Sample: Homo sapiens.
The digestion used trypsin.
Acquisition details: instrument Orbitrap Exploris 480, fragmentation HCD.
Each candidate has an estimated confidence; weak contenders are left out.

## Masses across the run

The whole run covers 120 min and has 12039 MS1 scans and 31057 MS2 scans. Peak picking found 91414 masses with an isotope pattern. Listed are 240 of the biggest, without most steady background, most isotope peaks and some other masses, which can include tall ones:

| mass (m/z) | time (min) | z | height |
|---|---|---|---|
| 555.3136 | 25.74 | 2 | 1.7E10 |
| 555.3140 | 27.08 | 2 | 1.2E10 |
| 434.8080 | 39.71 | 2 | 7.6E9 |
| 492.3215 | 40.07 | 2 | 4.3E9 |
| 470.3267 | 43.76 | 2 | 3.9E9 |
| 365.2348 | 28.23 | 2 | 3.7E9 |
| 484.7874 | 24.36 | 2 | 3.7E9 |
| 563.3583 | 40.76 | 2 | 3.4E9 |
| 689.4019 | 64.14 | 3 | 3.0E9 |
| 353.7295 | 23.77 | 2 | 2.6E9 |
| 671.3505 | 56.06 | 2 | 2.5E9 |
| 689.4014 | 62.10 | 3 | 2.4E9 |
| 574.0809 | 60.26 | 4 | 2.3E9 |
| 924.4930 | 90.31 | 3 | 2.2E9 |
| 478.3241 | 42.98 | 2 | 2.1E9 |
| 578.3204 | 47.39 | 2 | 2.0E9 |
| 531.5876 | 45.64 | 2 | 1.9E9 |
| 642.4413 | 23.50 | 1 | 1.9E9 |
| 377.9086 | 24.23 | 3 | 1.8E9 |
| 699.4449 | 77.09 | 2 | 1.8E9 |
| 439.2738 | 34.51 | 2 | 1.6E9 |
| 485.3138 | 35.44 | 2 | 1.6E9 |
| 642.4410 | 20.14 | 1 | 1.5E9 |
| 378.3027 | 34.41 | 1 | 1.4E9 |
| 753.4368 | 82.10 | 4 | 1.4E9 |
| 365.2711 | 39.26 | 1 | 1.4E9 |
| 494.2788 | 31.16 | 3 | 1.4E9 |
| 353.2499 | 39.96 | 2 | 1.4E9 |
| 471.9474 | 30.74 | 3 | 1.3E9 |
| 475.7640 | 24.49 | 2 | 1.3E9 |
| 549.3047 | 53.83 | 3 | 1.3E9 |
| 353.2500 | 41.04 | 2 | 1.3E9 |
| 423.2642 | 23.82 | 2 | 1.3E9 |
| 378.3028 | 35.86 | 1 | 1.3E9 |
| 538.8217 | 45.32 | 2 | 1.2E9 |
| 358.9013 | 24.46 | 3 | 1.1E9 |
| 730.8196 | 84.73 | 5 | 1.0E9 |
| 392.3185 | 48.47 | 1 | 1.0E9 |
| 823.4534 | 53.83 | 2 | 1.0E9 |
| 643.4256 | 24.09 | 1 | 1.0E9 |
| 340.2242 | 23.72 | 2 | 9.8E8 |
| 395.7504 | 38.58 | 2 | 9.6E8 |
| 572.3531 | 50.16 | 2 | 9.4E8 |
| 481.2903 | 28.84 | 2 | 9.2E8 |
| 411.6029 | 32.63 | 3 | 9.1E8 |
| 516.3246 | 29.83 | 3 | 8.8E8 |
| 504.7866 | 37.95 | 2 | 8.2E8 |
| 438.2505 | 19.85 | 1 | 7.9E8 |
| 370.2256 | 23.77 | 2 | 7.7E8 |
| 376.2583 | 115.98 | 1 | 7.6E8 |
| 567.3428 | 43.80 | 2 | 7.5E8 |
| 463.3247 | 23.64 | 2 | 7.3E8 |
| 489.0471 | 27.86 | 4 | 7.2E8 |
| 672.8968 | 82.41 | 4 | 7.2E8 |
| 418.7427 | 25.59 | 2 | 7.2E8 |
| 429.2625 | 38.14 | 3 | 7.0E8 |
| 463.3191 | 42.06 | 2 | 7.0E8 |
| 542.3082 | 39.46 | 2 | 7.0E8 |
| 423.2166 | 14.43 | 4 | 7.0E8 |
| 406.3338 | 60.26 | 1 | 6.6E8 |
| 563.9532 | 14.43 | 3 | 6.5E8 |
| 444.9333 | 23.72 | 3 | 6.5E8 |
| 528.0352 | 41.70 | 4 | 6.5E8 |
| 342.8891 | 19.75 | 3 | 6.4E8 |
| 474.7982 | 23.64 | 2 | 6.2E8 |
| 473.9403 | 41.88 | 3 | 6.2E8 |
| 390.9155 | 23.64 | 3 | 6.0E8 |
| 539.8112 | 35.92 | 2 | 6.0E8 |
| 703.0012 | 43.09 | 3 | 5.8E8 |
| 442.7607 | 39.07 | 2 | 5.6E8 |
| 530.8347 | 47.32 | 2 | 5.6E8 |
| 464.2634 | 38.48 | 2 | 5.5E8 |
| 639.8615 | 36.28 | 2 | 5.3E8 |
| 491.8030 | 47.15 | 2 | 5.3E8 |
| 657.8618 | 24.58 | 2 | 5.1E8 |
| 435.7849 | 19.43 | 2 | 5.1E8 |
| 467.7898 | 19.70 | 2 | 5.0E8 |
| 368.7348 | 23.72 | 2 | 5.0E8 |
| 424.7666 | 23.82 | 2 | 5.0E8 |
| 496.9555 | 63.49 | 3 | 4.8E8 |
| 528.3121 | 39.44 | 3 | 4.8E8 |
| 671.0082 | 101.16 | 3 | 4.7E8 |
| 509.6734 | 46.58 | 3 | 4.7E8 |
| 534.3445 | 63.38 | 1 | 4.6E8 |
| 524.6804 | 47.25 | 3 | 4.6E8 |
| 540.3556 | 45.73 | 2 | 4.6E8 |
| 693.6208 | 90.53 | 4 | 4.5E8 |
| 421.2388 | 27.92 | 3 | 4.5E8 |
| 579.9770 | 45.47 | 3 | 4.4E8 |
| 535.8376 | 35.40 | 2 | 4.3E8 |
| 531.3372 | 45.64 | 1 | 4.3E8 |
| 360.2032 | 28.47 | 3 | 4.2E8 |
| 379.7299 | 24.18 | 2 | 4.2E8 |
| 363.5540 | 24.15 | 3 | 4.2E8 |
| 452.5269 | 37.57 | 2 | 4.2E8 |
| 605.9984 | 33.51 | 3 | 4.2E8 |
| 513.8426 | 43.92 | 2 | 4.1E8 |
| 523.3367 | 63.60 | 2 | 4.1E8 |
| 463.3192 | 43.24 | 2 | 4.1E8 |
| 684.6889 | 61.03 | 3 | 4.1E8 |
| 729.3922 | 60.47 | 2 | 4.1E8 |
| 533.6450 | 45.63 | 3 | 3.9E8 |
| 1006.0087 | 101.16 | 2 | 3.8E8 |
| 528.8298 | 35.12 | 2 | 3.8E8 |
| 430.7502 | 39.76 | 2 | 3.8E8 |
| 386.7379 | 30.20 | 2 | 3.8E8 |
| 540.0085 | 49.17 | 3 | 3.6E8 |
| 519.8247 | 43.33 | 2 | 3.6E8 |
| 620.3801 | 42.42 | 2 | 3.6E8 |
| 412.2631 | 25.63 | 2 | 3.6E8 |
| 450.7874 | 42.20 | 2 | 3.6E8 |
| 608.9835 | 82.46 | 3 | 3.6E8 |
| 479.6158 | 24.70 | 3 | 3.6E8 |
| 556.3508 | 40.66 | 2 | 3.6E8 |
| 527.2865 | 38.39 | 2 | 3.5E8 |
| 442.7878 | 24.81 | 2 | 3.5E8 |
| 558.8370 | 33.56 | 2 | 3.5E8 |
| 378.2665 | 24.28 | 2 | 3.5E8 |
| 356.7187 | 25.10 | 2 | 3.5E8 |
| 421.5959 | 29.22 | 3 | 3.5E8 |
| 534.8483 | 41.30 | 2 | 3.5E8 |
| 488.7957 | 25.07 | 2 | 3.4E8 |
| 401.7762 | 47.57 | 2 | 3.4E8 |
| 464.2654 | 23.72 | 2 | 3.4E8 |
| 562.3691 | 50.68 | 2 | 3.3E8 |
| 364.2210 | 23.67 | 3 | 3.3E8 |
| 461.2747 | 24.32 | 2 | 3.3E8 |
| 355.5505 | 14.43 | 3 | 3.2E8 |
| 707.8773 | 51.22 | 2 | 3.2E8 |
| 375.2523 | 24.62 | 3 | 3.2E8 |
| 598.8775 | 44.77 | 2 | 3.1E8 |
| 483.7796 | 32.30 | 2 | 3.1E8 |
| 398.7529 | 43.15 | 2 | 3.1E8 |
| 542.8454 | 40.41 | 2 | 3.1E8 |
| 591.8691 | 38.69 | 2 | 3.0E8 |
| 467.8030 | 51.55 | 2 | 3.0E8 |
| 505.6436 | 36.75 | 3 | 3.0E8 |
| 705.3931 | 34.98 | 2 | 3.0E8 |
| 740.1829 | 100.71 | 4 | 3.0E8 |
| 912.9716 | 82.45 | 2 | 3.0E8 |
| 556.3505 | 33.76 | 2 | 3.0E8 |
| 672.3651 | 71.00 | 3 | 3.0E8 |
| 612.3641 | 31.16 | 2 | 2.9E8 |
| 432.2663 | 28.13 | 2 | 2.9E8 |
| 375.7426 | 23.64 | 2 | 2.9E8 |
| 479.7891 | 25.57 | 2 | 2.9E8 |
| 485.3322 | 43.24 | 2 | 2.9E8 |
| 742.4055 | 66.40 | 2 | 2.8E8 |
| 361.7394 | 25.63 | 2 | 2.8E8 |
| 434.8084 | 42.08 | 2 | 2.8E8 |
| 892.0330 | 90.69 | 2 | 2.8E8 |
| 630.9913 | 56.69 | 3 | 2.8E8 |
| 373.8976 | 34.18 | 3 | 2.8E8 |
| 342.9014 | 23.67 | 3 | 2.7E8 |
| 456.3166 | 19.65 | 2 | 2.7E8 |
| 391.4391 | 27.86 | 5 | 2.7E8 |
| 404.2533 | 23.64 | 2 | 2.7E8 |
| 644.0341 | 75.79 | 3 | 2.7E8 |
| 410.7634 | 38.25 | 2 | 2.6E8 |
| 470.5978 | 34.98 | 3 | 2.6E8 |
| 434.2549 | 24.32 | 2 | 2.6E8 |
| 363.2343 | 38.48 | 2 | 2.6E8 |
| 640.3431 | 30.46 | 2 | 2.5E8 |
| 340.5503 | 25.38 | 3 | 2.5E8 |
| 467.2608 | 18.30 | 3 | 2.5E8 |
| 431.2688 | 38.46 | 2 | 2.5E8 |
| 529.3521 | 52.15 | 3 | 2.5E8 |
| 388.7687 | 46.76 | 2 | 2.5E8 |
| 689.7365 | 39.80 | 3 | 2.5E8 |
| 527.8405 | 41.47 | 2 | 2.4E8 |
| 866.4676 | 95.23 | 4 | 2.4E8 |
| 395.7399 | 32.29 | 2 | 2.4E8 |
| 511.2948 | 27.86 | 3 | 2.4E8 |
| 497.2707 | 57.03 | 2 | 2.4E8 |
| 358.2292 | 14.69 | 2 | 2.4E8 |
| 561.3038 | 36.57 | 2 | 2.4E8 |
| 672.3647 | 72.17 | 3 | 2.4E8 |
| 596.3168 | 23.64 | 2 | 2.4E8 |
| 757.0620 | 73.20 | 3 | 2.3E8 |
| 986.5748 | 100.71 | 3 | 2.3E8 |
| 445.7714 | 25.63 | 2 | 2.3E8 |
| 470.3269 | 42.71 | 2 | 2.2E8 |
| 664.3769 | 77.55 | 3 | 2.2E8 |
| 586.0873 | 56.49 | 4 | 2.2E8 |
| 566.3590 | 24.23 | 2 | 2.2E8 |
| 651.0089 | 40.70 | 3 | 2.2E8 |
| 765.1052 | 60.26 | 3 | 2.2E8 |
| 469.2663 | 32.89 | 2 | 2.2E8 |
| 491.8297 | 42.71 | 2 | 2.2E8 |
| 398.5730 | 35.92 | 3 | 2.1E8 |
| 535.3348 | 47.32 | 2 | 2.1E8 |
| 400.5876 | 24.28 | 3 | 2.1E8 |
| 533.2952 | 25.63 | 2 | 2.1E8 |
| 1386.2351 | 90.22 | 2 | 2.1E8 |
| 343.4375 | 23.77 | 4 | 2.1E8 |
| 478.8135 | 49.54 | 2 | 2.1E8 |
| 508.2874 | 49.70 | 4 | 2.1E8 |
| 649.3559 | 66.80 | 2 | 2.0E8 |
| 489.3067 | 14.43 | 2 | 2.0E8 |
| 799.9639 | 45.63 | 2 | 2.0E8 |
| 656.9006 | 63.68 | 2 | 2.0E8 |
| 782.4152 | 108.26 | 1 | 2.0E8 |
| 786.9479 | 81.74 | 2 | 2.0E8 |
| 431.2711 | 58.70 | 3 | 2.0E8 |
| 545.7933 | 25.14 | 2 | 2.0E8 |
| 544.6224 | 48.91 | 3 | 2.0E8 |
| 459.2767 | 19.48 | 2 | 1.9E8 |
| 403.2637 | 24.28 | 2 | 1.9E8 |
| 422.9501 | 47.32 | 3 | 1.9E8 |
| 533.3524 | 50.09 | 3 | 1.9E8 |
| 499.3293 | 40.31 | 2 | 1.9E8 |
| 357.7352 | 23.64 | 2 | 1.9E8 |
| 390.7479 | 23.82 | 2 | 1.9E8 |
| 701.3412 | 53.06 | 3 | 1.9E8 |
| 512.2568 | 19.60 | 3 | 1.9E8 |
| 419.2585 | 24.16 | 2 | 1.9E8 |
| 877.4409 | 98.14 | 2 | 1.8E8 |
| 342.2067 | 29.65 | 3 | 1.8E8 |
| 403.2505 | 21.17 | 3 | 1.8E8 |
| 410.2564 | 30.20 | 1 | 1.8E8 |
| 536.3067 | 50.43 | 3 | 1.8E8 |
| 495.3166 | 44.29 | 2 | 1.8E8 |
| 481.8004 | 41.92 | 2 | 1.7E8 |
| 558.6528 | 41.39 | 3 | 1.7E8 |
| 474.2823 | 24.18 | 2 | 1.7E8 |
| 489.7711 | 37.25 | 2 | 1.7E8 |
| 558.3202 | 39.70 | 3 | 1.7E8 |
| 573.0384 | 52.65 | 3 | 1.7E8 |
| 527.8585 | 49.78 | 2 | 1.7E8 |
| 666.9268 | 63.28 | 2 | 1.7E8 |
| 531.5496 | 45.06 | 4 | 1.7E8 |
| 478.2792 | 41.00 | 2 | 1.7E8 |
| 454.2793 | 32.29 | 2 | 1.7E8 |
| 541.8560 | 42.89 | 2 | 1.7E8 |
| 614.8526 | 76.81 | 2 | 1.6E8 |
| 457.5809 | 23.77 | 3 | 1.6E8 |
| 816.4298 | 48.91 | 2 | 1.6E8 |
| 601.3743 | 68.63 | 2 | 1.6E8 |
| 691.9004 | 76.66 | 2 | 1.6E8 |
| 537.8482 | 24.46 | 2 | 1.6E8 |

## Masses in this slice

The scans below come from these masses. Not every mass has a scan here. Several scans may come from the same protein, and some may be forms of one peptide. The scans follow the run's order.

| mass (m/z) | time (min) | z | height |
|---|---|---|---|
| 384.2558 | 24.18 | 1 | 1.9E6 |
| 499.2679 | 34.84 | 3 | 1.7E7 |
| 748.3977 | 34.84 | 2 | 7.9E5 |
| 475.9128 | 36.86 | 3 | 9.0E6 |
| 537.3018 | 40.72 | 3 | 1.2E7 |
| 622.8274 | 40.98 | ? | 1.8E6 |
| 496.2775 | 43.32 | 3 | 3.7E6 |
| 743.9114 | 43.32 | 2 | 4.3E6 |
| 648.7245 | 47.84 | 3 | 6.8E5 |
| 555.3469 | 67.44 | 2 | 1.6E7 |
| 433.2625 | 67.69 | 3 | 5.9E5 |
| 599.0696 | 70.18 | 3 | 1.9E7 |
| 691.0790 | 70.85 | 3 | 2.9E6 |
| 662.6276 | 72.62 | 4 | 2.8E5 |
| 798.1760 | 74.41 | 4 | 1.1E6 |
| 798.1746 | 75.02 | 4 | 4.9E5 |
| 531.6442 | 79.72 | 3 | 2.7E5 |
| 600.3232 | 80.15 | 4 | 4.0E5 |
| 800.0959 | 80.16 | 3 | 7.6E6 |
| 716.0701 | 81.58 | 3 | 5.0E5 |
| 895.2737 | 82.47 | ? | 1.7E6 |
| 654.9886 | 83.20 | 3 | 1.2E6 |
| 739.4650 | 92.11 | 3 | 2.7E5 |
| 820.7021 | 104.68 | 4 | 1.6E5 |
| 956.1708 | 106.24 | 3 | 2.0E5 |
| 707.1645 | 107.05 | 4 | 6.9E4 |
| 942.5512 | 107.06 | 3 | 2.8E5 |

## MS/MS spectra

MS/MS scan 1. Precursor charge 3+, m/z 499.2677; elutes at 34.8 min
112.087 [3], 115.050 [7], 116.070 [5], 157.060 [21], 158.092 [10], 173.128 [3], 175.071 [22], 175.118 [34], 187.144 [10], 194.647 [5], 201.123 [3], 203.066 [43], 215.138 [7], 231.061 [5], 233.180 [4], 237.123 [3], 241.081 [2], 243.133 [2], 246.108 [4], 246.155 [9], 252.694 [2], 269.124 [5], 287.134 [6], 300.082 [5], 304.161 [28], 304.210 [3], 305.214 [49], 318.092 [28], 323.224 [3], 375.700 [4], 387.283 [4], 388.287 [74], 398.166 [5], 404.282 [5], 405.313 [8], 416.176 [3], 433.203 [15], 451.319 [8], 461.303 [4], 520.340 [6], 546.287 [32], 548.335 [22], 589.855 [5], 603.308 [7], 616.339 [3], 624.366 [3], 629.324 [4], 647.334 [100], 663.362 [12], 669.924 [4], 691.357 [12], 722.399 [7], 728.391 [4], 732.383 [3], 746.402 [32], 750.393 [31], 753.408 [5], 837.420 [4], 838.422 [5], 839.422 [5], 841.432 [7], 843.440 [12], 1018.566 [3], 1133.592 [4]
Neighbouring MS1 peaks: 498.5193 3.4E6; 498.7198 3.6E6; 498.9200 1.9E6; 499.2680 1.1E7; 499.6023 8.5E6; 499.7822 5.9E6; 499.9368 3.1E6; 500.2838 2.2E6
Likeliest peptide: SDDK(tmtpro)VTLEER
Certainty: high, 99%
Protein: Complement C3 (C3, P01024)
Peak identities: y1 = 175.12 | y2 = 304.16 | y3 = 433.20 | y4 = 546.29 | y5 = 647.33 | y6 = 746.40 | y7++ = 589.86 | b2 = 203.07 | b3 = 318.09 | b4 = 750.39 | b4++ = 375.70 | y1-NH3 = 158.09 | y2-NH3 = 287.13 | y3-NH3 = 416.18 | y5-H2O = 629.32 | y6-H2O = 728.39 | b3-H2O = 300.08 | b4-H2O = 732.38 | a2 = 175.07 | a4 = 722.40 | internal-VT-CO = 173.13 | internal-TL-CO = 187.14 | internal-VT = 201.12 | internal-TL = 215.14 | internal-DD = 231.06 | internal-LE = 243.13 | internal-DK(tmtpro)-CO = 520.34 | internal-DK(tmtpro) = 548.34 | internal-DDK(tmtpro) = 663.36 | Imm-R-NH3 = 112.09 | intact tag = 305.21

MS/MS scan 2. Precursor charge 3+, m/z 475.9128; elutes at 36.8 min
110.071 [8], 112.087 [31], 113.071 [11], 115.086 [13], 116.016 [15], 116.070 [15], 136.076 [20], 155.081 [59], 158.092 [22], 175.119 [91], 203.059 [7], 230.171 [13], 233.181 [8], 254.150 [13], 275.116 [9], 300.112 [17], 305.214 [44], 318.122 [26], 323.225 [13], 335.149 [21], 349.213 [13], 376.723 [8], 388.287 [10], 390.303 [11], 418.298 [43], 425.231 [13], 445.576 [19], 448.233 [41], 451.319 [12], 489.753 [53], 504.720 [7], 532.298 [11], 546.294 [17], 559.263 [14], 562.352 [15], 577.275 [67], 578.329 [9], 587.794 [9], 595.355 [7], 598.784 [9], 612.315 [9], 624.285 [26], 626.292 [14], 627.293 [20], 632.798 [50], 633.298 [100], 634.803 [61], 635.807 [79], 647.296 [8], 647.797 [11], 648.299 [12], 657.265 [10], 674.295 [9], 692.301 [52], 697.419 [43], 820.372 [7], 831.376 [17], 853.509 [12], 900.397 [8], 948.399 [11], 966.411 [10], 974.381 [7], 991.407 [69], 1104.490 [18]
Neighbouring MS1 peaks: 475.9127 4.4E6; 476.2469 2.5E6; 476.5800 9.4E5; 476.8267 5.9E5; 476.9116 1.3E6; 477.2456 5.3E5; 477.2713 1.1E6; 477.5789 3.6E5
Likeliest peptide: (tmtpro)-LC(cam)RDELC(cam)R
Certainty: high, 99%
Protein: Complement C3 (C3, P01024)
Peak identities: y1 = 175.12 | y2 = 335.15 | y3 = 448.23 | y4 = 577.28 | y5 = 692.30 | y7++ = 504.72 | b1 = 418.30 | b2 = 578.33 | b4++ = 425.23 | b5++ = 489.75 | b6++ = 546.29 | y1-NH3 = 158.09 | y2-NH3 = 318.12 | y4-H2O = 559.26 | y5-H2O = 674.30 | y6-NH3 = 831.38 | y7-NH3 = 991.41 | a1 = 390.30 | Imm-R-NH3 = 112.09 | intact tag = 305.21

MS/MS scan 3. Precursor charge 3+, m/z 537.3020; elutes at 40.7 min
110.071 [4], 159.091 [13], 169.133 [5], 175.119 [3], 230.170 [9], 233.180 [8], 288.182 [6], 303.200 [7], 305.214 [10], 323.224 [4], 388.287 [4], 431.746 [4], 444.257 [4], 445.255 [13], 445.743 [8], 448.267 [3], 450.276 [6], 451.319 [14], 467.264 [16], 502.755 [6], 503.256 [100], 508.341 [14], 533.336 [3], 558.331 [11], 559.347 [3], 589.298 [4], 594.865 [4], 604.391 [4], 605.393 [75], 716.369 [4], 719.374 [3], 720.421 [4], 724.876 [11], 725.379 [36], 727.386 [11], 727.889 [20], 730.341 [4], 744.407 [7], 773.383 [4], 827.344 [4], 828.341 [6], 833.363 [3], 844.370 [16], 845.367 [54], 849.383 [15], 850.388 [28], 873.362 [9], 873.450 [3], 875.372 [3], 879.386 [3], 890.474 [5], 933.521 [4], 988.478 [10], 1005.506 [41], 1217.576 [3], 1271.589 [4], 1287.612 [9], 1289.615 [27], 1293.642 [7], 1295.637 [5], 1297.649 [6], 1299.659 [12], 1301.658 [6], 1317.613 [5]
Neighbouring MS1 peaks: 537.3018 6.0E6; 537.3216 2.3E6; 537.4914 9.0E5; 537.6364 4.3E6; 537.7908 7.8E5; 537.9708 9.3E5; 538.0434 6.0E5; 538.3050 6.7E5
Likeliest peptide: (tmtpro)-NRWEDPGK(tmtpro)
Certainty: high, 99%
Protein: Complement C3 (C3, P01024)
Peak identities: y1 = 451.32 | y2 = 508.34 | y3 = 605.39 | y3++ = 303.20 | y4 = 720.42 | b2++ = 288.18 | b4 = 890.47 | b4++ = 445.74 | b5 = 1005.51 | b5++ = 503.26 | b2-NH3 = 558.33 | b3-NH3 = 744.41 | b4-NH3 = 873.45 | b5-NH3 = 988.48 | Imm-W = 159.09 | intact tag = 305.21

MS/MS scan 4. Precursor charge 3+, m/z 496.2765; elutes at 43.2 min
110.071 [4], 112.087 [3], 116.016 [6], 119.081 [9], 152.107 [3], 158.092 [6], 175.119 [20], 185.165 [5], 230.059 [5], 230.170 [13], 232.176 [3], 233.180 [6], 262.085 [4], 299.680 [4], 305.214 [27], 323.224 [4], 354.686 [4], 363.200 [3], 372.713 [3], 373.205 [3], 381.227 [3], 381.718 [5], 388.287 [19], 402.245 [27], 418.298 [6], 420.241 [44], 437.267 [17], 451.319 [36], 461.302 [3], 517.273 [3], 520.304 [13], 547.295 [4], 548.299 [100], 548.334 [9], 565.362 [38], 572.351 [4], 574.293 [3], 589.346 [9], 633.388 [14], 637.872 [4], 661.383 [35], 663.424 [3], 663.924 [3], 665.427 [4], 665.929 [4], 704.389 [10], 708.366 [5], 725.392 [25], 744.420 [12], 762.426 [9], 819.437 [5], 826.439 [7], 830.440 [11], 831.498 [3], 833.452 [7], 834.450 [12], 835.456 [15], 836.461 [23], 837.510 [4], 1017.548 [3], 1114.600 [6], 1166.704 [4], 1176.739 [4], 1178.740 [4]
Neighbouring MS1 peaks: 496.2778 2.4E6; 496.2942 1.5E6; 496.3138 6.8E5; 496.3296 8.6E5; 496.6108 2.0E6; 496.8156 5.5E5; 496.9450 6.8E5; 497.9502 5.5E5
Likeliest peptide: (tmtpro)-DQLTC(cam)NK(tmtpro)
Certainty: high, 99%
Protein: Complement C3 (C3, P01024)
Peak identities: y1 = 451.32 | y2 = 565.36 | y3 = 725.39 | y3++ = 363.20 | y4 = 826.44 | b1 = 420.24 | b2 = 548.30 | b3 = 661.38 | b4 = 762.43 | y2-NH3 = 548.33 | y3-NH3 = 708.37 | y3-NH3++ = 354.69 | b4-H2O = 744.42 | a2 = 520.30 | a3 = 633.39 | internal-TC(cam) = 262.09 | intact tag = 305.21

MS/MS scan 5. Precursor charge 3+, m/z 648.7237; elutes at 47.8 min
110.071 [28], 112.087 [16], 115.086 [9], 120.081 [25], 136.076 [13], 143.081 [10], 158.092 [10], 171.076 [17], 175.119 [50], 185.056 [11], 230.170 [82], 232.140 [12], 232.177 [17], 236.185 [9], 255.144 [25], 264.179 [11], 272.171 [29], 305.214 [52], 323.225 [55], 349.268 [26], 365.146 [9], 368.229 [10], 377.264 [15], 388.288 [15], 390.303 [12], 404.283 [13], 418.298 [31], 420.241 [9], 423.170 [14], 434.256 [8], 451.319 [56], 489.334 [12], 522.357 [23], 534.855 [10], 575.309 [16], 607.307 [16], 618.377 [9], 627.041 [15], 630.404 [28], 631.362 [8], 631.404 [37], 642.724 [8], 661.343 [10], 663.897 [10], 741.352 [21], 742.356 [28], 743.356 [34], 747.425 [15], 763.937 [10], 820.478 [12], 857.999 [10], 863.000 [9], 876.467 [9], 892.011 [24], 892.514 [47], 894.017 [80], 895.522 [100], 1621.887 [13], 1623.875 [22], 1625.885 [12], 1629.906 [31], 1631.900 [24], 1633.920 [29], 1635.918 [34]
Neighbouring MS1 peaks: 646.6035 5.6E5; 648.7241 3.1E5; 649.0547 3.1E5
Likeliest peptide: (tmtpro)-LAEEENK(tmtpro)AK(tmtpro)
Certainty: fairly high, 90%
Protein: Peptidyl-prolyl cis-trans isomerase FKBP4 (FKBP4, Q02790)
Peak identities: y1 = 451.32 | y2 = 522.36 | y4++ = 534.86 | y6++ = 663.90 | y8++ = 763.94 | b1 = 418.30 | b2 = 489.33 | b3 = 618.38 | b4 = 747.43 | b5 = 876.47 | a1 = 390.30 | prec-H2O+++ = 642.72 | intact tag = 305.21

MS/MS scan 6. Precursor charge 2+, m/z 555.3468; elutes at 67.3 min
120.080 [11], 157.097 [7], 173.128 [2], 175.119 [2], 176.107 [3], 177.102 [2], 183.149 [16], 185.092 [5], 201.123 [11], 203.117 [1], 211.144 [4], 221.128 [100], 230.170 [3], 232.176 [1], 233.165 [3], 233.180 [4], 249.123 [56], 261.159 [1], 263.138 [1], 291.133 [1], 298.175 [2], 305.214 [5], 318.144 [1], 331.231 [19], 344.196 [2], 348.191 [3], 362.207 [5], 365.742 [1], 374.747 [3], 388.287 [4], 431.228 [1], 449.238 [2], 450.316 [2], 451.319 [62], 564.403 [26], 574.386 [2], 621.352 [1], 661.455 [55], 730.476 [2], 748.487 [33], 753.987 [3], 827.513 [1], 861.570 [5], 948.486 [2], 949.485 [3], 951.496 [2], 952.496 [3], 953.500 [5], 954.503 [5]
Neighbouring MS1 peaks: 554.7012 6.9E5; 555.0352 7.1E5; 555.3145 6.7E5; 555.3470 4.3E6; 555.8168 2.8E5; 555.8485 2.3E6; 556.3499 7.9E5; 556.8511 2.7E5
Likeliest peptide: TFISPIK(tmtpro)
Certainty: high, 98%
Protein: Complement C3 (C3, P01024)
Peak identities: y1 = 451.32 | y2 = 564.40 | y3 = 661.46 | y4 = 748.49 | y4++ = 374.75 | y5 = 861.57 | b2 = 249.12 | b3 = 362.21 | b4 = 449.24 | y4-H2O = 730.48 | y4-H2O++ = 365.74 | b3-H2O = 344.20 | b4-H2O = 431.23 | a2 = 221.13 | internal-SP-CO = 157.10 | internal-IS-CO = 173.13 | internal-PI-CO = 183.15 | internal-SP = 185.09 | internal-IS = 201.12 | internal-PI = 211.14 | internal-FI-CO = 233.17 | internal-FI = 261.16 | internal-ISP = 298.18 | internal-FIS = 348.19 | Imm-F = 120.08 | intact tag = 305.21

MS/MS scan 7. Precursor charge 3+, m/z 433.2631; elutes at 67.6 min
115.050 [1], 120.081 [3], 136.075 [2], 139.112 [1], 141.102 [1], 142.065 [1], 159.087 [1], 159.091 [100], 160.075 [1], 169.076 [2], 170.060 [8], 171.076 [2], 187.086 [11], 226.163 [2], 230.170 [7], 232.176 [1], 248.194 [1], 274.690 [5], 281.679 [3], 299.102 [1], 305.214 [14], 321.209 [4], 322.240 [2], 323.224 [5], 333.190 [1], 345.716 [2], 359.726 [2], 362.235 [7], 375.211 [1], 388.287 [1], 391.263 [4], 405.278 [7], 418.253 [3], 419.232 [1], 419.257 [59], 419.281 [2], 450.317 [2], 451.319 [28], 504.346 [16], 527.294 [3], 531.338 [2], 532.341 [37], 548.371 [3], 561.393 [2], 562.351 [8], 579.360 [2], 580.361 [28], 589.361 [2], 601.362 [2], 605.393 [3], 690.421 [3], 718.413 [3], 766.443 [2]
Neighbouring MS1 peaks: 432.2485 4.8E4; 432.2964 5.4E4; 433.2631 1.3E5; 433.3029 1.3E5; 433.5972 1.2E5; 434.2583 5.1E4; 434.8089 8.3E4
Likeliest peptide: (tmtpro)-GGIM(ox)APK(tmtpro)
Certainty: low, 40%
Protein: Kelch-like protein 12 (KLHL12, Q53G59), if the peptide is right
Peak identities: y1 = 451.32 | y1++ = 226.16 | y2 = 548.37 | y2++ = 274.69 | y4 = 766.44 | b1 = 362.24 | b2 = 419.26 | b3 = 532.34 | y4-NH3++ = 375.21 | a2 = 391.26 | a3 = 504.35 | intact tag = 305.21

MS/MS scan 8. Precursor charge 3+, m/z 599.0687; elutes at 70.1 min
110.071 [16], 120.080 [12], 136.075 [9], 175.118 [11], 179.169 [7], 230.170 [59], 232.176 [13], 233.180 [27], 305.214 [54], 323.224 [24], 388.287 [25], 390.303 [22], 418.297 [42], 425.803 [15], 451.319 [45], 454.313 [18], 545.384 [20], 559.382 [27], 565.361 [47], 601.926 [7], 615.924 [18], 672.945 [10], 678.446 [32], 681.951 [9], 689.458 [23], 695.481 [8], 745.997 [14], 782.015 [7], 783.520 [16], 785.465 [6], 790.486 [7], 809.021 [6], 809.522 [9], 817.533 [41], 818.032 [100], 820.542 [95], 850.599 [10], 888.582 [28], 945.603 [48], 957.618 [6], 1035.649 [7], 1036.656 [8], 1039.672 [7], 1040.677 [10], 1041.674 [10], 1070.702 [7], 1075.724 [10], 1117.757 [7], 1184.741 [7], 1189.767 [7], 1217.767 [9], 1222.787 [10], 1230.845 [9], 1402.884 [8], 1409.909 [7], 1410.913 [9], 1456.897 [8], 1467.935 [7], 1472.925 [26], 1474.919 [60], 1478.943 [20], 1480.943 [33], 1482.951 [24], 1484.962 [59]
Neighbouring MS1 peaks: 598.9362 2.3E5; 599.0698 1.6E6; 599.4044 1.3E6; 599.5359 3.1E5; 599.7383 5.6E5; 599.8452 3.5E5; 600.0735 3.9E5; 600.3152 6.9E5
Likeliest peptide: (tmtpro)-LK(tmtpro)GPLLNK(tmtpro)
Certainty: high, 99%
Protein: Complement C3 (C3, P01024)
Peak identities: y1 = 451.32 | y2 = 565.36 | y3 = 678.45 | y5 = 888.58 | y6 = 945.60 | y7++ = 689.46 | b1 = 418.30 | b2 = 850.60 | b2++ = 425.80 | b3++ = 454.31 | b5 = 1117.76 | b5++ = 559.38 | b6 = 1230.85 | b6++ = 615.92 | b7++ = 672.95 | a1 = 390.30 | intact tag = 305.21

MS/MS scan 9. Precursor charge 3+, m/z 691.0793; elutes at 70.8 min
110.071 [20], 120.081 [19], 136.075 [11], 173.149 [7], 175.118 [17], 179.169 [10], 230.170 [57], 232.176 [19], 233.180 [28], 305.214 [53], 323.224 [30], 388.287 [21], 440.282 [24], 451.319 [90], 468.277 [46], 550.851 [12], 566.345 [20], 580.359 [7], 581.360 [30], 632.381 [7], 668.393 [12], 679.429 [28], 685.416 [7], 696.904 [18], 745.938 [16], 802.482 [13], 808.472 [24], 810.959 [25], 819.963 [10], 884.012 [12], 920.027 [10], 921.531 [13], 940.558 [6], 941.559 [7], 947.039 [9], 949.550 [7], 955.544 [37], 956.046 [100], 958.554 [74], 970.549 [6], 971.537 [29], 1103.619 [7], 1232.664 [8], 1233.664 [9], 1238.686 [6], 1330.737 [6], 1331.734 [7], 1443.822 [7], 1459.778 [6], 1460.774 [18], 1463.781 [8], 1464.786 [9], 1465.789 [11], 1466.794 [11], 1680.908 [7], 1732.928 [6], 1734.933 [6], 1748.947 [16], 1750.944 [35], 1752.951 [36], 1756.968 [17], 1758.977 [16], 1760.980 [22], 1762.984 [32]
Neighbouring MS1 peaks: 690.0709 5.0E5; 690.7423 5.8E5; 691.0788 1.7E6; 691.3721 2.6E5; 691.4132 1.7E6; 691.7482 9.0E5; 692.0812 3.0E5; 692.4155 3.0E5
Likeliest peptide: (tmtpro)-YISK(tmtpro)YELDK(tmtpro)
Certainty: high, 99%
Protein: Complement C3 (C3, P01024)
Peak identities: y1 = 451.32 | y2 = 566.35 | y3 = 679.43 | y4 = 808.47 | y5 = 971.54 | y7++ = 745.94 | y8++ = 802.48 | b1 = 468.28 | b2 = 581.36 | b3 = 668.39 | b4++ = 550.85 | b5++ = 632.38 | b6++ = 696.90 | b8++ = 810.96 | a1 = 440.28 | Imm-Y = 136.08 | intact tag = 305.21

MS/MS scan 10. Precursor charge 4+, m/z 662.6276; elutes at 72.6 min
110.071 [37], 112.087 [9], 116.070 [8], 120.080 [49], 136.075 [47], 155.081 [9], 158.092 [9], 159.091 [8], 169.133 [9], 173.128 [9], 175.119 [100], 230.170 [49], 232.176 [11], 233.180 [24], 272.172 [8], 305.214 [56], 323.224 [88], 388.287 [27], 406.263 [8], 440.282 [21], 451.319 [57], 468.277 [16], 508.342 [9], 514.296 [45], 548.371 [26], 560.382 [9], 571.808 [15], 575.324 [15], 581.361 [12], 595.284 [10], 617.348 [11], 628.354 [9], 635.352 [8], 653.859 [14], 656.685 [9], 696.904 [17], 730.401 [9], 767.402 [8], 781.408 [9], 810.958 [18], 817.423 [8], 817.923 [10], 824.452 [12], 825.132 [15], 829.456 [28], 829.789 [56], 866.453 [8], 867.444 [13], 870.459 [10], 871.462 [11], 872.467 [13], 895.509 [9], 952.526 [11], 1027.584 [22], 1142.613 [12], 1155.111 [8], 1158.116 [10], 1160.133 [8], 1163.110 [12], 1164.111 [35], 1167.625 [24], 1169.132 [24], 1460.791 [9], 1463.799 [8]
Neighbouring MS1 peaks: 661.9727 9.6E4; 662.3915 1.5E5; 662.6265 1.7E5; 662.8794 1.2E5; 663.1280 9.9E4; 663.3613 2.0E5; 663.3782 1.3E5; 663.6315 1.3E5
Compared with scan 9, this peptide measures about 576.27 Da heavier. The peaks in common include scan 9's b1, b2, b6++ and b8++. Moved by the same mass: that scan's y1 to 1027.58 (y6 here), y2 to 1142.61 (y7 here).
Likeliest peptide: (tmtpro)-YISK(tmtpro)YELDK(tmtpro)AFSDR
Certainty: high, 99%
Protein: Complement C3 (C3, P01024)
Peak identities: y1 = 175.12 | y5 = 595.28 | y6 = 1027.58 | y6++ = 514.30 | y7 = 1142.61 | y7++ = 571.81 | y8++ = 628.35 | b1 = 468.28 | b2 = 581.36 | b6++ = 696.90 | b8++ = 810.96 | b13+++ = 825.13 | y1-NH3 = 158.09 | a1 = 440.28 | Imm-R-NH3 = 112.09 | Imm-F = 120.08 | Imm-Y = 136.08 | intact tag = 305.21

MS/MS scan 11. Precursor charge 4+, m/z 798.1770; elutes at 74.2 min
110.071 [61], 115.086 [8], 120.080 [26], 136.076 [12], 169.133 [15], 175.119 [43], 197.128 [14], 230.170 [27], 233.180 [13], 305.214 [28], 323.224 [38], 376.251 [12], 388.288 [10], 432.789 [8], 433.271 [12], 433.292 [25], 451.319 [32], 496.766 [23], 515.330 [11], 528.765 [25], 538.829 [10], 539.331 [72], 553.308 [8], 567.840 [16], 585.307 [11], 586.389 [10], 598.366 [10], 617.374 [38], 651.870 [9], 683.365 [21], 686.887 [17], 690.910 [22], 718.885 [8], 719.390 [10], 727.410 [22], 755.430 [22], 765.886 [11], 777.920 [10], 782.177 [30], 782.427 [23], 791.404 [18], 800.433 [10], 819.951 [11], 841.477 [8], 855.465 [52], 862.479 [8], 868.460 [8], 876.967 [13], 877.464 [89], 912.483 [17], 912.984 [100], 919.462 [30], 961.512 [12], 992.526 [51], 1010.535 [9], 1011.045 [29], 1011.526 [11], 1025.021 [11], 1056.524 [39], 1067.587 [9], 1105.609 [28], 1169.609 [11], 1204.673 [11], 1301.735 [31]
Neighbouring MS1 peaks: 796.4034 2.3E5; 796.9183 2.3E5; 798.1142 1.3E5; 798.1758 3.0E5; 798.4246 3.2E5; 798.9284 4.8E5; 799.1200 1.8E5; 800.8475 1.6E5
Likeliest peptide: (tmtpro)-QK(tmtpro)PDGVFQ(deam)EDAPVIHQEM(ox)IGGLR
Certainty: high, 98%
Protein: Complement C3 (C3, P01024)
Peak identities: y1 = 175.12 | y5 = 515.33 | y7 = 791.40 | y8 = 919.46 | y9 = 1056.52 | y9++ = 528.77 | y10 = 1169.61 | y10++ = 585.31 | y12++ = 683.37 | y13++ = 718.89 | b1 = 433.27 | b2++ = 433.29 | b4++ = 539.33 | b5++ = 567.84 | b6++ = 617.37 | b7++ = 690.91 | b8++ = 755.43 | b9++ = 819.95 | b10++ = 877.46 | b11++ = 912.98 | b12++ = 961.51 | b13++ = 1011.05 | b14++ = 1067.59 | b16+++ = 800.43 | y6-CH4SO = 598.37 | y7-CH4SO = 727.41 | y8-CH4SO = 855.47 | y9-CH4SO = 992.53 | y9-CH4SO++ = 496.77 | y10-CH4SO = 1105.61 | y10-CH4SO++ = 553.31 | y11-CH4SO = 1204.67 | y12-CH4SO = 1301.74 | y13-CH4SO++ = 686.89 | b10-H2O++ = 868.46 | prec-CH4SO++++ = 782.18 | internal-PV-CO = 169.13 | internal-PV = 197.13 | Imm-H = 110.07 | Imm-F = 120.08 | intact tag = 305.21 | y13++ isotope = 719.39 | prec-CH4SO++++ isotope = 782.43

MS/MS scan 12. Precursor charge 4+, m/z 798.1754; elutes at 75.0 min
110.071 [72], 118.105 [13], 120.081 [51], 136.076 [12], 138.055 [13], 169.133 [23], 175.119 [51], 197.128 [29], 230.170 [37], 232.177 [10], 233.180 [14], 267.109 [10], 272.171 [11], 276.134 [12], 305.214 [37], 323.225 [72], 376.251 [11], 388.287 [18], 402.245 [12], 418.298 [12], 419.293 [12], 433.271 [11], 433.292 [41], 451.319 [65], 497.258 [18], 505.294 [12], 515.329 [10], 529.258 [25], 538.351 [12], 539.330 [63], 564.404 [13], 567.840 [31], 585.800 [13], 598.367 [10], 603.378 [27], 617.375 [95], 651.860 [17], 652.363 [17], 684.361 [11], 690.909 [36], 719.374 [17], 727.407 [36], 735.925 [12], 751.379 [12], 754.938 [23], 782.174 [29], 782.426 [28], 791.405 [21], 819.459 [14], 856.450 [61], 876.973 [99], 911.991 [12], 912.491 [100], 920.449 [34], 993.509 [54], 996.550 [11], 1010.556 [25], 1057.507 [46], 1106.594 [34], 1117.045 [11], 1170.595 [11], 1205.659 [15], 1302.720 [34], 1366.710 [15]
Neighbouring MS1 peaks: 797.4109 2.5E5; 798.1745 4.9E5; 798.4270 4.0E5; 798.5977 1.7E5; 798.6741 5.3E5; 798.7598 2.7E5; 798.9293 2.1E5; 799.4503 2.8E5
Same precursor as scan 11. A modification may sit on another residue here, which would move the fragments between the two sites. Recurring here: that scan's b2++, b4++, b5++, b6++, b7++, y1, y5 and y7.
Likeliest peptide: (tmtpro)-QK(tmtpro)PDGVFQEDAPVIHQ(deam)EM(ox)IGGLR
Certainty: high, 99%
Protein: Complement C3 (C3, P01024)
Peak identities: y1 = 175.12 | y4 = 402.25 | y5 = 515.33 | y7 = 791.41 | y8 = 920.45 | y9 = 1057.51 | y9++ = 529.26 | y10 = 1170.60 | y10++ = 585.80 | y12 = 1366.71 | y13++ = 719.37 | b1 = 433.27 | b2++ = 433.29 | b4++ = 539.33 | b5++ = 567.84 | b6++ = 617.38 | b7++ = 690.91 | b8++ = 754.94 | b9++ = 819.46 | b10++ = 876.97 | b11++ = 912.49 | b13++ = 1010.56 | y6-CH4SO = 598.37 | y7-CH4SO = 727.41 | y8-CH4SO = 856.45 | y9-CH4SO = 993.51 | y9-CH4SO++ = 497.26 | y10-CH4SO = 1106.59 | y11-CH4SO = 1205.66 | y12-CH4SO = 1302.72 | prec-CH4SO++++ = 782.17 | internal-PV-CO = 169.13 | internal-PV = 197.13 | internal-HQ(deam) = 267.11 | internal-FQ = 276.13 | Imm-H = 110.07 | Imm-F = 120.08 | intact tag = 305.21 | prec-CH4SO++++ isotope = 782.43

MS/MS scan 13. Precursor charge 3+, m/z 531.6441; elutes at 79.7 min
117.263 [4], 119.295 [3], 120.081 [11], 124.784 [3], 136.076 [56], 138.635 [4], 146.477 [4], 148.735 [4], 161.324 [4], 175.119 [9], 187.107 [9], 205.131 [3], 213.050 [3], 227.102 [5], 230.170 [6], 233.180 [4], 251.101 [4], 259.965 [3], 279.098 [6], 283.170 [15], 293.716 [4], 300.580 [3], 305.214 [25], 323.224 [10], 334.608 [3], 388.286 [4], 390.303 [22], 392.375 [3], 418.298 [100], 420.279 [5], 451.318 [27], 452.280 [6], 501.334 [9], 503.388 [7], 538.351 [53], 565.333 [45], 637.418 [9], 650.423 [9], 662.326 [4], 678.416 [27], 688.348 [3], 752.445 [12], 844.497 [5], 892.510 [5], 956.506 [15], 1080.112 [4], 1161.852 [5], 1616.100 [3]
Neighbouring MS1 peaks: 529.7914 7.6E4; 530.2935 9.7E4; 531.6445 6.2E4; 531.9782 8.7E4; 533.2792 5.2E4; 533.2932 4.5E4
Likeliest peptide: (tmtpro)-LM(ox)IYDVSK(tmtpro)
Certainty: high, 99%
Protein: Immunoglobulin lambda variable 2-11 (IGLV2-11, P01706)
Peak identities: y1 = 451.32 | y2 = 538.35 | y3 = 637.42 | y4 = 752.45 | b1 = 418.30 | b2 = 565.33 | b3 = 678.42 | b5 = 956.51 | b2-CH4SO = 501.33 | b5-CH4SO = 892.51 | a1 = 390.30 | a3 = 650.42 | internal-VS = 187.11 | internal-YD-CO = 251.10 | internal-YD = 279.10 | Imm-Y = 136.08 | intact tag = 305.21

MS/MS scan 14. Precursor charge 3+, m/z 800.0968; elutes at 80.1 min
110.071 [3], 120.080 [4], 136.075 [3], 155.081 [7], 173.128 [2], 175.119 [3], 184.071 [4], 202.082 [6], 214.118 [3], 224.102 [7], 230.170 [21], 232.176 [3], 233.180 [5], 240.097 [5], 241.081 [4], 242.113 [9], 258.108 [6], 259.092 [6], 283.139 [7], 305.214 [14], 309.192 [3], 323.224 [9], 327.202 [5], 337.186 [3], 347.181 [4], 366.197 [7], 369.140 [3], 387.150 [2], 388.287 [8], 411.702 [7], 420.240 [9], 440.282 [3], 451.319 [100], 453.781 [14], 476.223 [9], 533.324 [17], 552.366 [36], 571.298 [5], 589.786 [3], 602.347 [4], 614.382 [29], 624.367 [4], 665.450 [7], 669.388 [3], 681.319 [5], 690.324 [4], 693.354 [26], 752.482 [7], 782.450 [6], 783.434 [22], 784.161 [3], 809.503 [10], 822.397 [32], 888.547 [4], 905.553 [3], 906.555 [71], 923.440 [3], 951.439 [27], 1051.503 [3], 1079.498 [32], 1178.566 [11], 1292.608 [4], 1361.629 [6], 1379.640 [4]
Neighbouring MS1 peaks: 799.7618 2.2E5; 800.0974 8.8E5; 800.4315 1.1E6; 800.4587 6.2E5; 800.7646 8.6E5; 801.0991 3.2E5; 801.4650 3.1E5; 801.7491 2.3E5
Likeliest peptide: (tmtpro)-DIC(cam)EEQVNSLPGSITK(tmtpro)
Certainty: high, 99%
Protein: Complement C3 (C3, P01024)
Peak identities: y1 = 451.32 | y2 = 552.37 | y3 = 665.45 | y4 = 752.48 | y5 = 809.50 | y6 = 906.56 | y6++ = 453.78 | b1 = 420.24 | b2 = 533.32 | b3 = 693.35 | b4 = 822.40 | b5 = 951.44 | b6 = 1079.50 | b7 = 1178.57 | b8 = 1292.61 | b9 = 1379.64 | y6-H2O = 888.55 | y9-NH3++ = 602.35 | b9-H2O = 1361.63 | a5 = 923.44 | a6 = 1051.50 | internal-PG = 155.08 | internal-NS-H2O = 184.07 | internal-NS = 202.08 | internal-VN = 214.12 | internal-PGS-H2O = 224.10 | internal-EQ-H2O = 240.10 | internal-EE-H2O = 241.08 | internal-PGS = 242.11 | internal-EQ = 258.11 | internal-EE = 259.09 | internal-EEQ-H2O = 369.14 | internal-EEQ = 387.15 | intact tag = 305.21

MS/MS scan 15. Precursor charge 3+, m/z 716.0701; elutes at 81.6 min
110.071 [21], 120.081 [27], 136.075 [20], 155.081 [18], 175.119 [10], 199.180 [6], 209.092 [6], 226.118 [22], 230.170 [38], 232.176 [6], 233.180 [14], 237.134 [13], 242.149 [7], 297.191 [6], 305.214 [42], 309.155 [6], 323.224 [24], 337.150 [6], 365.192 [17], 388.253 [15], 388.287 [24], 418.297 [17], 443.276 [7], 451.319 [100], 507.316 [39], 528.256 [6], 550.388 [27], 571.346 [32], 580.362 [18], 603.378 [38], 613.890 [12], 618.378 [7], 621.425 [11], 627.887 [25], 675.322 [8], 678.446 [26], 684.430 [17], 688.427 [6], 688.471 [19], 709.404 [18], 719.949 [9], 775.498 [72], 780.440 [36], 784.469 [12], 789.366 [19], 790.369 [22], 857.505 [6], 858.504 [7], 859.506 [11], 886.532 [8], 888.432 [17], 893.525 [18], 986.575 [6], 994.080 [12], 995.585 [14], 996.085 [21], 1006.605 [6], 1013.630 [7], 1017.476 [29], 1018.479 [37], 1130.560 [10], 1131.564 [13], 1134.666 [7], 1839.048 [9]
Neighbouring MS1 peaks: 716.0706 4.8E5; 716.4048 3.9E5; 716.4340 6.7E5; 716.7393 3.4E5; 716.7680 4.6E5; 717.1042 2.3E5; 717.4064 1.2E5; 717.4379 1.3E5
Likeliest peptide: VHQYFNVELIQPGAVK(tmtpro)
Certainty: high, 99%
Protein: Complement C3 (C3, P01024)
Peak identities: y1 = 451.32 | y2 = 550.39 | y3 = 621.43 | y4 = 678.45 | y5 = 775.50 | y5++ = 388.25 | b2 = 237.13 | b3 = 365.19 | b4 = 528.26 | b5 = 675.32 | b6 = 789.37 | b7 = 888.43 | b8 = 1017.48 | b9 = 1130.56 | y6-NH3 = 886.53 | internal-PGA = 226.12 | Imm-H = 110.07 | Imm-F = 120.08 | Imm-Y = 136.08 | intact tag = 305.21 | b9 isotope = 1131.56

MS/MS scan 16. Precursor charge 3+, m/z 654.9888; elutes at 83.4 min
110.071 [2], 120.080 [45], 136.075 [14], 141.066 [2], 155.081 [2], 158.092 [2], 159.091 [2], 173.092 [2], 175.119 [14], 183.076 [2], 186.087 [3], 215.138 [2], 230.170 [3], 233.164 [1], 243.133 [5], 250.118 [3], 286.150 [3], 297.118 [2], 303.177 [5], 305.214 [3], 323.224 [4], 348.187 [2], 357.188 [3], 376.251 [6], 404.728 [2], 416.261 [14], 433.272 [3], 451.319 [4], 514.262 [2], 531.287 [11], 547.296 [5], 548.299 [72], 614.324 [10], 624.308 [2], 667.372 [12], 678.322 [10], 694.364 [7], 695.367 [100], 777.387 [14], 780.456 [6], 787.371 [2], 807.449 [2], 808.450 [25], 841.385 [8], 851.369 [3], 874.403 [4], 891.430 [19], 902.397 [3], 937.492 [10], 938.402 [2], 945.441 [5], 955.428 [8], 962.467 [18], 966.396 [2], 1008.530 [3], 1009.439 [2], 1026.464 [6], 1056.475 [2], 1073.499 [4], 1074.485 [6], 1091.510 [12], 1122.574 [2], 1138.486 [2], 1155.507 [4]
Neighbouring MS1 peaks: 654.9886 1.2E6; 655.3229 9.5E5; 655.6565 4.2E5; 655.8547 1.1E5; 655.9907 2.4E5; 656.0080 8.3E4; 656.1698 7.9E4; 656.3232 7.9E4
Likeliest peptide: (tmtpro)-AGDFLEANYM(ox)N(deam)LQR
Certainty: high, 99%
Protein: Complement C3 (C3, P01024)
Peak identities: y1 = 175.12 | y2 = 303.18 | y3 = 416.26 | y4 = 531.29 | y5 = 678.32 | y6 = 841.39 | y7 = 955.43 | y8 = 1026.46 | y9 = 1155.51 | b1 = 376.25 | b2 = 433.27 | b3 = 548.30 | b4 = 695.37 | b5 = 808.45 | b6 = 937.49 | b7 = 1008.53 | b8 = 1122.57 | y1-NH3 = 158.09 | y2-NH3 = 286.15 | y4-NH3 = 514.26 | y5-CH4SO = 614.32 | y6-CH4SO = 777.39 | y7-CH4SO = 891.43 | y7-NH3 = 938.40 | y8-CH4SO = 962.47 | y8-NH3 = 1009.44 | y9-CH4SO = 1091.51 | y9-NH3 = 1138.49 | a4 = 667.37 | a5 = 780.46 | internal-AN = 186.09 | internal-LE-CO = 215.14 | internal-LE = 243.13 | Imm-F = 120.08 | Imm-Y = 136.08 | intact tag = 305.21

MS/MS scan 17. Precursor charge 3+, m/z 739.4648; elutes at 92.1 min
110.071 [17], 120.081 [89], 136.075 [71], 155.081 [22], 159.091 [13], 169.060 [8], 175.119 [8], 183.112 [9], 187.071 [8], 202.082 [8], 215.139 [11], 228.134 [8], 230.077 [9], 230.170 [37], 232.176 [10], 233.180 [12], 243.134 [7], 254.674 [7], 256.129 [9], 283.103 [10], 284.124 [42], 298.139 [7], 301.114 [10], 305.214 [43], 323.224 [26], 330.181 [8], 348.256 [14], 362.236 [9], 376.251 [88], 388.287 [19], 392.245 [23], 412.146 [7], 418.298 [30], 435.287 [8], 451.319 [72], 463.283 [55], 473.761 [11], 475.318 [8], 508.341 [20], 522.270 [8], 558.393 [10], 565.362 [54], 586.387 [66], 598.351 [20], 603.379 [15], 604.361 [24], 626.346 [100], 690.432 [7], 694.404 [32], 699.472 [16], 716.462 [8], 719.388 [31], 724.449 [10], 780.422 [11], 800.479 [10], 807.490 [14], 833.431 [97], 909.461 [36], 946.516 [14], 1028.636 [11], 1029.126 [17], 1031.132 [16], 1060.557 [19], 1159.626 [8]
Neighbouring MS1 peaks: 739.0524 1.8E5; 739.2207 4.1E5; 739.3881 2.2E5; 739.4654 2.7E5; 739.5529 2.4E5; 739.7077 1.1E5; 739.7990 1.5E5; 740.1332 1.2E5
Likeliest peptide: (tmtpro)-GPLLN(deam)K(tmtpro)FLTTAK(tmtpro)
Certainty: very low, 35%
Protein: Complement C3 (C3, P01024), if the peptide is right
Peak identities: y1 = 451.32 | y4 = 724.45 | b1 = 362.24 | b5 = 800.48 | b7++ = 690.43 | Imm-F = 120.08 | intact tag = 305.21

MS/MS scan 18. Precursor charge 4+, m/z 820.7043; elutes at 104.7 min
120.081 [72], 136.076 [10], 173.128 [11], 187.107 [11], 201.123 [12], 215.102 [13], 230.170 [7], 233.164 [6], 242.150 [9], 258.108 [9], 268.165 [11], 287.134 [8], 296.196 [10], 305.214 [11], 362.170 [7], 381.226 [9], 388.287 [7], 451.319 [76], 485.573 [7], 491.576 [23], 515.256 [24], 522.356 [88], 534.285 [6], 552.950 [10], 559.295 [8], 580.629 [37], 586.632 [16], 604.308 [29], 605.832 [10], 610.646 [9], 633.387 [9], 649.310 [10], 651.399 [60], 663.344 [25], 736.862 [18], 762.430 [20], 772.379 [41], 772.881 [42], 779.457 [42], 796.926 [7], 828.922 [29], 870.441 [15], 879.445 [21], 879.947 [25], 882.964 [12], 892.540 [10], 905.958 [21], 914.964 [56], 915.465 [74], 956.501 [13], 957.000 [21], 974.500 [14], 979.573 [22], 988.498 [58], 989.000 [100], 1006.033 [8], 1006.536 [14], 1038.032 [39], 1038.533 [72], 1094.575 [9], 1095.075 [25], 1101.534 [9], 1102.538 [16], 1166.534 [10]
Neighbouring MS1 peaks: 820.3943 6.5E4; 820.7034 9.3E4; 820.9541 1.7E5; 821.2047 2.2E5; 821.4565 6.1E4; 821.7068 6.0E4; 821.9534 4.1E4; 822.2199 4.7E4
Likeliest peptide: (tmtpro)-N(deam)NN(deam)EK(tmtpro)DM(ox)ALTAFVLISLQEAK(tmtpro)
Certainty: low, 50%
Runners-up: (tmtpro)-NN(deam)N(deam)EK(tmtpro)DM(ox)ALTAFVLISLQEAK(tmtpro), low, 45%
Positional isomers that this scan does not fully resolve.
Protein: Complement C3 (C3, P01024)
Peak identities, taking the likeliest candidate: y1 = 451.32 | y2 = 522.36 | y3 = 651.40 | y4 = 779.46 | y5 = 892.54 | y6 = 979.57 | b2 = 534.29 | b3 = 649.31 | b5++ = 605.83 | b6++ = 663.34 | b7++ = 736.86 | b8++ = 772.38 | b9++ = 828.92 | b10++ = 879.45 | b11++ = 914.96 | b12++ = 988.50 | b13++ = 1038.03 | b14++ = 1094.58 | y3-H2O = 633.39 | y4-NH3 = 762.43 | y4-H2O++ = 381.23 | b10-H2O++ = 870.44 | b11-H2O++ = 905.96 | internal-IS-CO = 173.13 | internal-IS = 201.12 | internal-LQ = 242.15 | internal-QE = 258.11 | Imm-F = 120.08 | intact tag = 305.21 | b8++ isotope = 772.88 | b10++ isotope = 879.95 | b11++ isotope = 915.47 | b12++ isotope = 989.00 | b13++ isotope = 1038.53

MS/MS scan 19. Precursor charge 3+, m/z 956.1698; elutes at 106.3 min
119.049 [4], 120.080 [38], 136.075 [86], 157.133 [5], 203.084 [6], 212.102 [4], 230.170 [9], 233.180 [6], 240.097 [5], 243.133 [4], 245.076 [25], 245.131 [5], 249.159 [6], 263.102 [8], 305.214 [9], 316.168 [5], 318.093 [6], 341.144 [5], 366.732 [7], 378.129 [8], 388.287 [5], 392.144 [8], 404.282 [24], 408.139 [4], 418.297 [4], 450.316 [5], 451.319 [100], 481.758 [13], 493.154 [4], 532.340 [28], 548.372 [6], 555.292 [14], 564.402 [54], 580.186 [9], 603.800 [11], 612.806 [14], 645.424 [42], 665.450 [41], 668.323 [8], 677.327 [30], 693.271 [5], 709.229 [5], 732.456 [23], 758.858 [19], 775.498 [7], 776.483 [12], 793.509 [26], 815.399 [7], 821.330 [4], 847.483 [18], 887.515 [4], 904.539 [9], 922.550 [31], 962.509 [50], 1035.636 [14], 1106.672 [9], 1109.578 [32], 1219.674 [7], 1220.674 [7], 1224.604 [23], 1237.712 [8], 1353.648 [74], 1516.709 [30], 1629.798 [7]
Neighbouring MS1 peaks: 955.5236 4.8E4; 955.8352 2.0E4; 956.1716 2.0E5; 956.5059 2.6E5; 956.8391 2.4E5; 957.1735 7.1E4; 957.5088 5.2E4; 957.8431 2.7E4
Likeliest peptide: (tmtpro)-VQLSN(deam)DFDEYIMAIEQTIK(tmtpro)
Certainty: high, 99%
Protein: Complement C3 (C3, P01024)
Peak identities: y1 = 451.32 | y2 = 564.40 | y3 = 665.45 | y4 = 793.51 | y5 = 922.55 | y6 = 1035.64 | y7 = 1106.67 | y8 = 1237.71 | b1 = 404.28 | b2 = 532.34 | b3 = 645.42 | b4 = 732.46 | b5 = 847.48 | b6 = 962.51 | b7 = 1109.58 | b8 = 1224.60 | b9 = 1353.65 | b10 = 1516.71 | b11 = 1629.80 | y4-H2O = 775.50 | y4-NH3 = 776.48 | y5-H2O = 904.54 | y8-NH3 = 1220.67 | internal-MA = 203.08 | internal-IE = 243.13 | internal-DE = 245.08 | internal-IM = 245.13 | internal-DF = 263.10 | internal-IMA = 316.17 | internal-SN(deam)D = 318.09 | internal-N(deam)DF = 378.13 | internal-FDE = 392.14 | internal-DEY = 408.14 | internal-N(deam)DFD = 493.15 | Imm-F = 120.08 | Imm-Y = 136.08 | intact tag = 305.21

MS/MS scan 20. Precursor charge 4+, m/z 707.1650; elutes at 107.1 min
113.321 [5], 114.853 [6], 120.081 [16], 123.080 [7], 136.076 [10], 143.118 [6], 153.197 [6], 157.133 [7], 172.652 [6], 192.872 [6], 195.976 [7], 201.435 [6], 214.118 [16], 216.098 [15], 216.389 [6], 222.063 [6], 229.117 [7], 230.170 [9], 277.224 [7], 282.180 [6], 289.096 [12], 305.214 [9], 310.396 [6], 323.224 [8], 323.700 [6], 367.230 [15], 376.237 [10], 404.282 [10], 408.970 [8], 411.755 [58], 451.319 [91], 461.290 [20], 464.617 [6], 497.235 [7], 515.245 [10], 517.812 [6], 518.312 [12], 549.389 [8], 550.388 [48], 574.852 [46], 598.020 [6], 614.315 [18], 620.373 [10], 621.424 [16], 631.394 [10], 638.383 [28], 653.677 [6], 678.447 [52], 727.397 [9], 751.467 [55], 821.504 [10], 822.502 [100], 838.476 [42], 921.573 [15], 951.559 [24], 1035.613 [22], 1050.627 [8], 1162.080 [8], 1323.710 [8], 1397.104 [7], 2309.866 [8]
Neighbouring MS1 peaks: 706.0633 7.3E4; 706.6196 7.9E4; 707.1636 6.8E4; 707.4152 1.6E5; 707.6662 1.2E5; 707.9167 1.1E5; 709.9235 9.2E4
Likeliest peptide: (tmtpro)-VFSLAVNLIAIDSQVLC(cam)GAVK(tmtpro)
Certainty: high, 99%
Protein: Complement C3 (C3, P01024)
Peak identities: y1 = 451.32 | y2 = 550.39 | y3 = 621.42 | y4 = 678.45 | y5 = 838.48 | y6 = 951.56 | y7 = 1050.63 | b1 = 404.28 | b3 = 638.38 | b4 = 751.47 | b5 = 822.50 | b6 = 921.57 | b7 = 1035.61 | b3-H2O = 620.37 | internal-VN = 214.12 | internal-SQ = 216.10 | internal-ID = 229.12 | internal-C(cam)GA = 289.10 | Imm-F = 120.08 | intact tag = 305.21

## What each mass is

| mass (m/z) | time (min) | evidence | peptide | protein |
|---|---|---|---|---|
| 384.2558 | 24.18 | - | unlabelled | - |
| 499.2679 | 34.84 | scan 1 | SDDK(tmtpro)VTLEER | C3 |
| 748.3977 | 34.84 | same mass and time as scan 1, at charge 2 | SDDK(tmtpro)VTLEER | C3 |
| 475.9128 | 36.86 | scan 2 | (tmtpro)-LC(cam)RDELC(cam)R | C3 |
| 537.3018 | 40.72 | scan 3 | (tmtpro)-NRWEDPGK(tmtpro) | C3 |
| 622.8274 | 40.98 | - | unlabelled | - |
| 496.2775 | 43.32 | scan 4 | (tmtpro)-DQLTC(cam)NK(tmtpro) | C3 |
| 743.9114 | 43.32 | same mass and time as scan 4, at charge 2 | (tmtpro)-DQLTC(cam)NK(tmtpro) | C3 |
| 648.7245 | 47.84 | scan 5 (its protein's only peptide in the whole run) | (tmtpro)-LAEEENK(tmtpro)AK(tmtpro) | FKBP4 (rests on one peptide) |
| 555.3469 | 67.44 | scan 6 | TFISPIK(tmtpro) | C3 |
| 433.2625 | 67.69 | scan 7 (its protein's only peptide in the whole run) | (tmtpro)-GGIM(ox)APK(tmtpro) (only a guess) | KLHL12, if the peptide is right (rests on one peptide) |
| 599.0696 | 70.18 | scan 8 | (tmtpro)-LK(tmtpro)GPLLNK(tmtpro) | C3 |
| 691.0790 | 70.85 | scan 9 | (tmtpro)-YISK(tmtpro)YELDK(tmtpro) | C3 |
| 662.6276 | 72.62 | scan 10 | (tmtpro)-YISK(tmtpro)YELDK(tmtpro)AFSDR | C3 |
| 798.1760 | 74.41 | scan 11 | (tmtpro)-QK(tmtpro)PDGVFQ(deam)EDAPVIHQEM(ox)IGGLR | C3 |
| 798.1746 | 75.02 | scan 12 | (tmtpro)-QK(tmtpro)PDGVFQEDAPVIHQ(deam)EM(ox)IGGLR | C3 |
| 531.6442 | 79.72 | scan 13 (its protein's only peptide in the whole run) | (tmtpro)-LM(ox)IYDVSK(tmtpro) | IGLV2-11 (rests on one peptide) |
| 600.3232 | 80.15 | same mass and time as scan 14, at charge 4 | (tmtpro)-DIC(cam)EEQVNSLPGSITK(tmtpro) | C3 |
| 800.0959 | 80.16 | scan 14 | (tmtpro)-DIC(cam)EEQVNSLPGSITK(tmtpro) | C3 |
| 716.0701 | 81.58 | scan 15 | VHQYFNVELIQPGAVK(tmtpro) | C3 |
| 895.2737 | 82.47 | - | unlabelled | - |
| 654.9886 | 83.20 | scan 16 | (tmtpro)-AGDFLEANYM(ox)N(deam)LQR | C3 |
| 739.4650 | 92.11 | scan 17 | (tmtpro)-GPLLN(deam)K(tmtpro)FLTTAK(tmtpro) (only a guess) | C3, if the peptide is right |
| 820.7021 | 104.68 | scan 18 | (tmtpro)-N(deam)NN(deam)EK(tmtpro)DM(ox)ALTAFVLISLQEAK(tmtpro) (site uncertain) | C3 |
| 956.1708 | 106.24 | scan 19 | (tmtpro)-VQLSN(deam)DFDEYIMAIEQTIK(tmtpro) | C3 |
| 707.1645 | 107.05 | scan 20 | (tmtpro)-VFSLAVNLIAIDSQVLC(cam)GAVK(tmtpro) | C3 |
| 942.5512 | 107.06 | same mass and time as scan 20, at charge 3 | (tmtpro)-VFSLAVNLIAIDSQVLC(cam)GAVK(tmtpro) | C3 |

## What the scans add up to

- Scans 1, 2, 3, 4, 6, 8, 9, 10, 11, 12, 14, 15, 16, 18, 19 and 20: 15 peptides of Complement C3 (C3, P01024). These scans cover residues 1085-1105, 1112-1185, 1202-1209, 1218-1225, 1354-1360, 1428-1441, 1463-1478, 1505-1512, 1523-1532, 1552-1570 and 1583-1589 of its 1663 residues. Scan 17 may belong here too.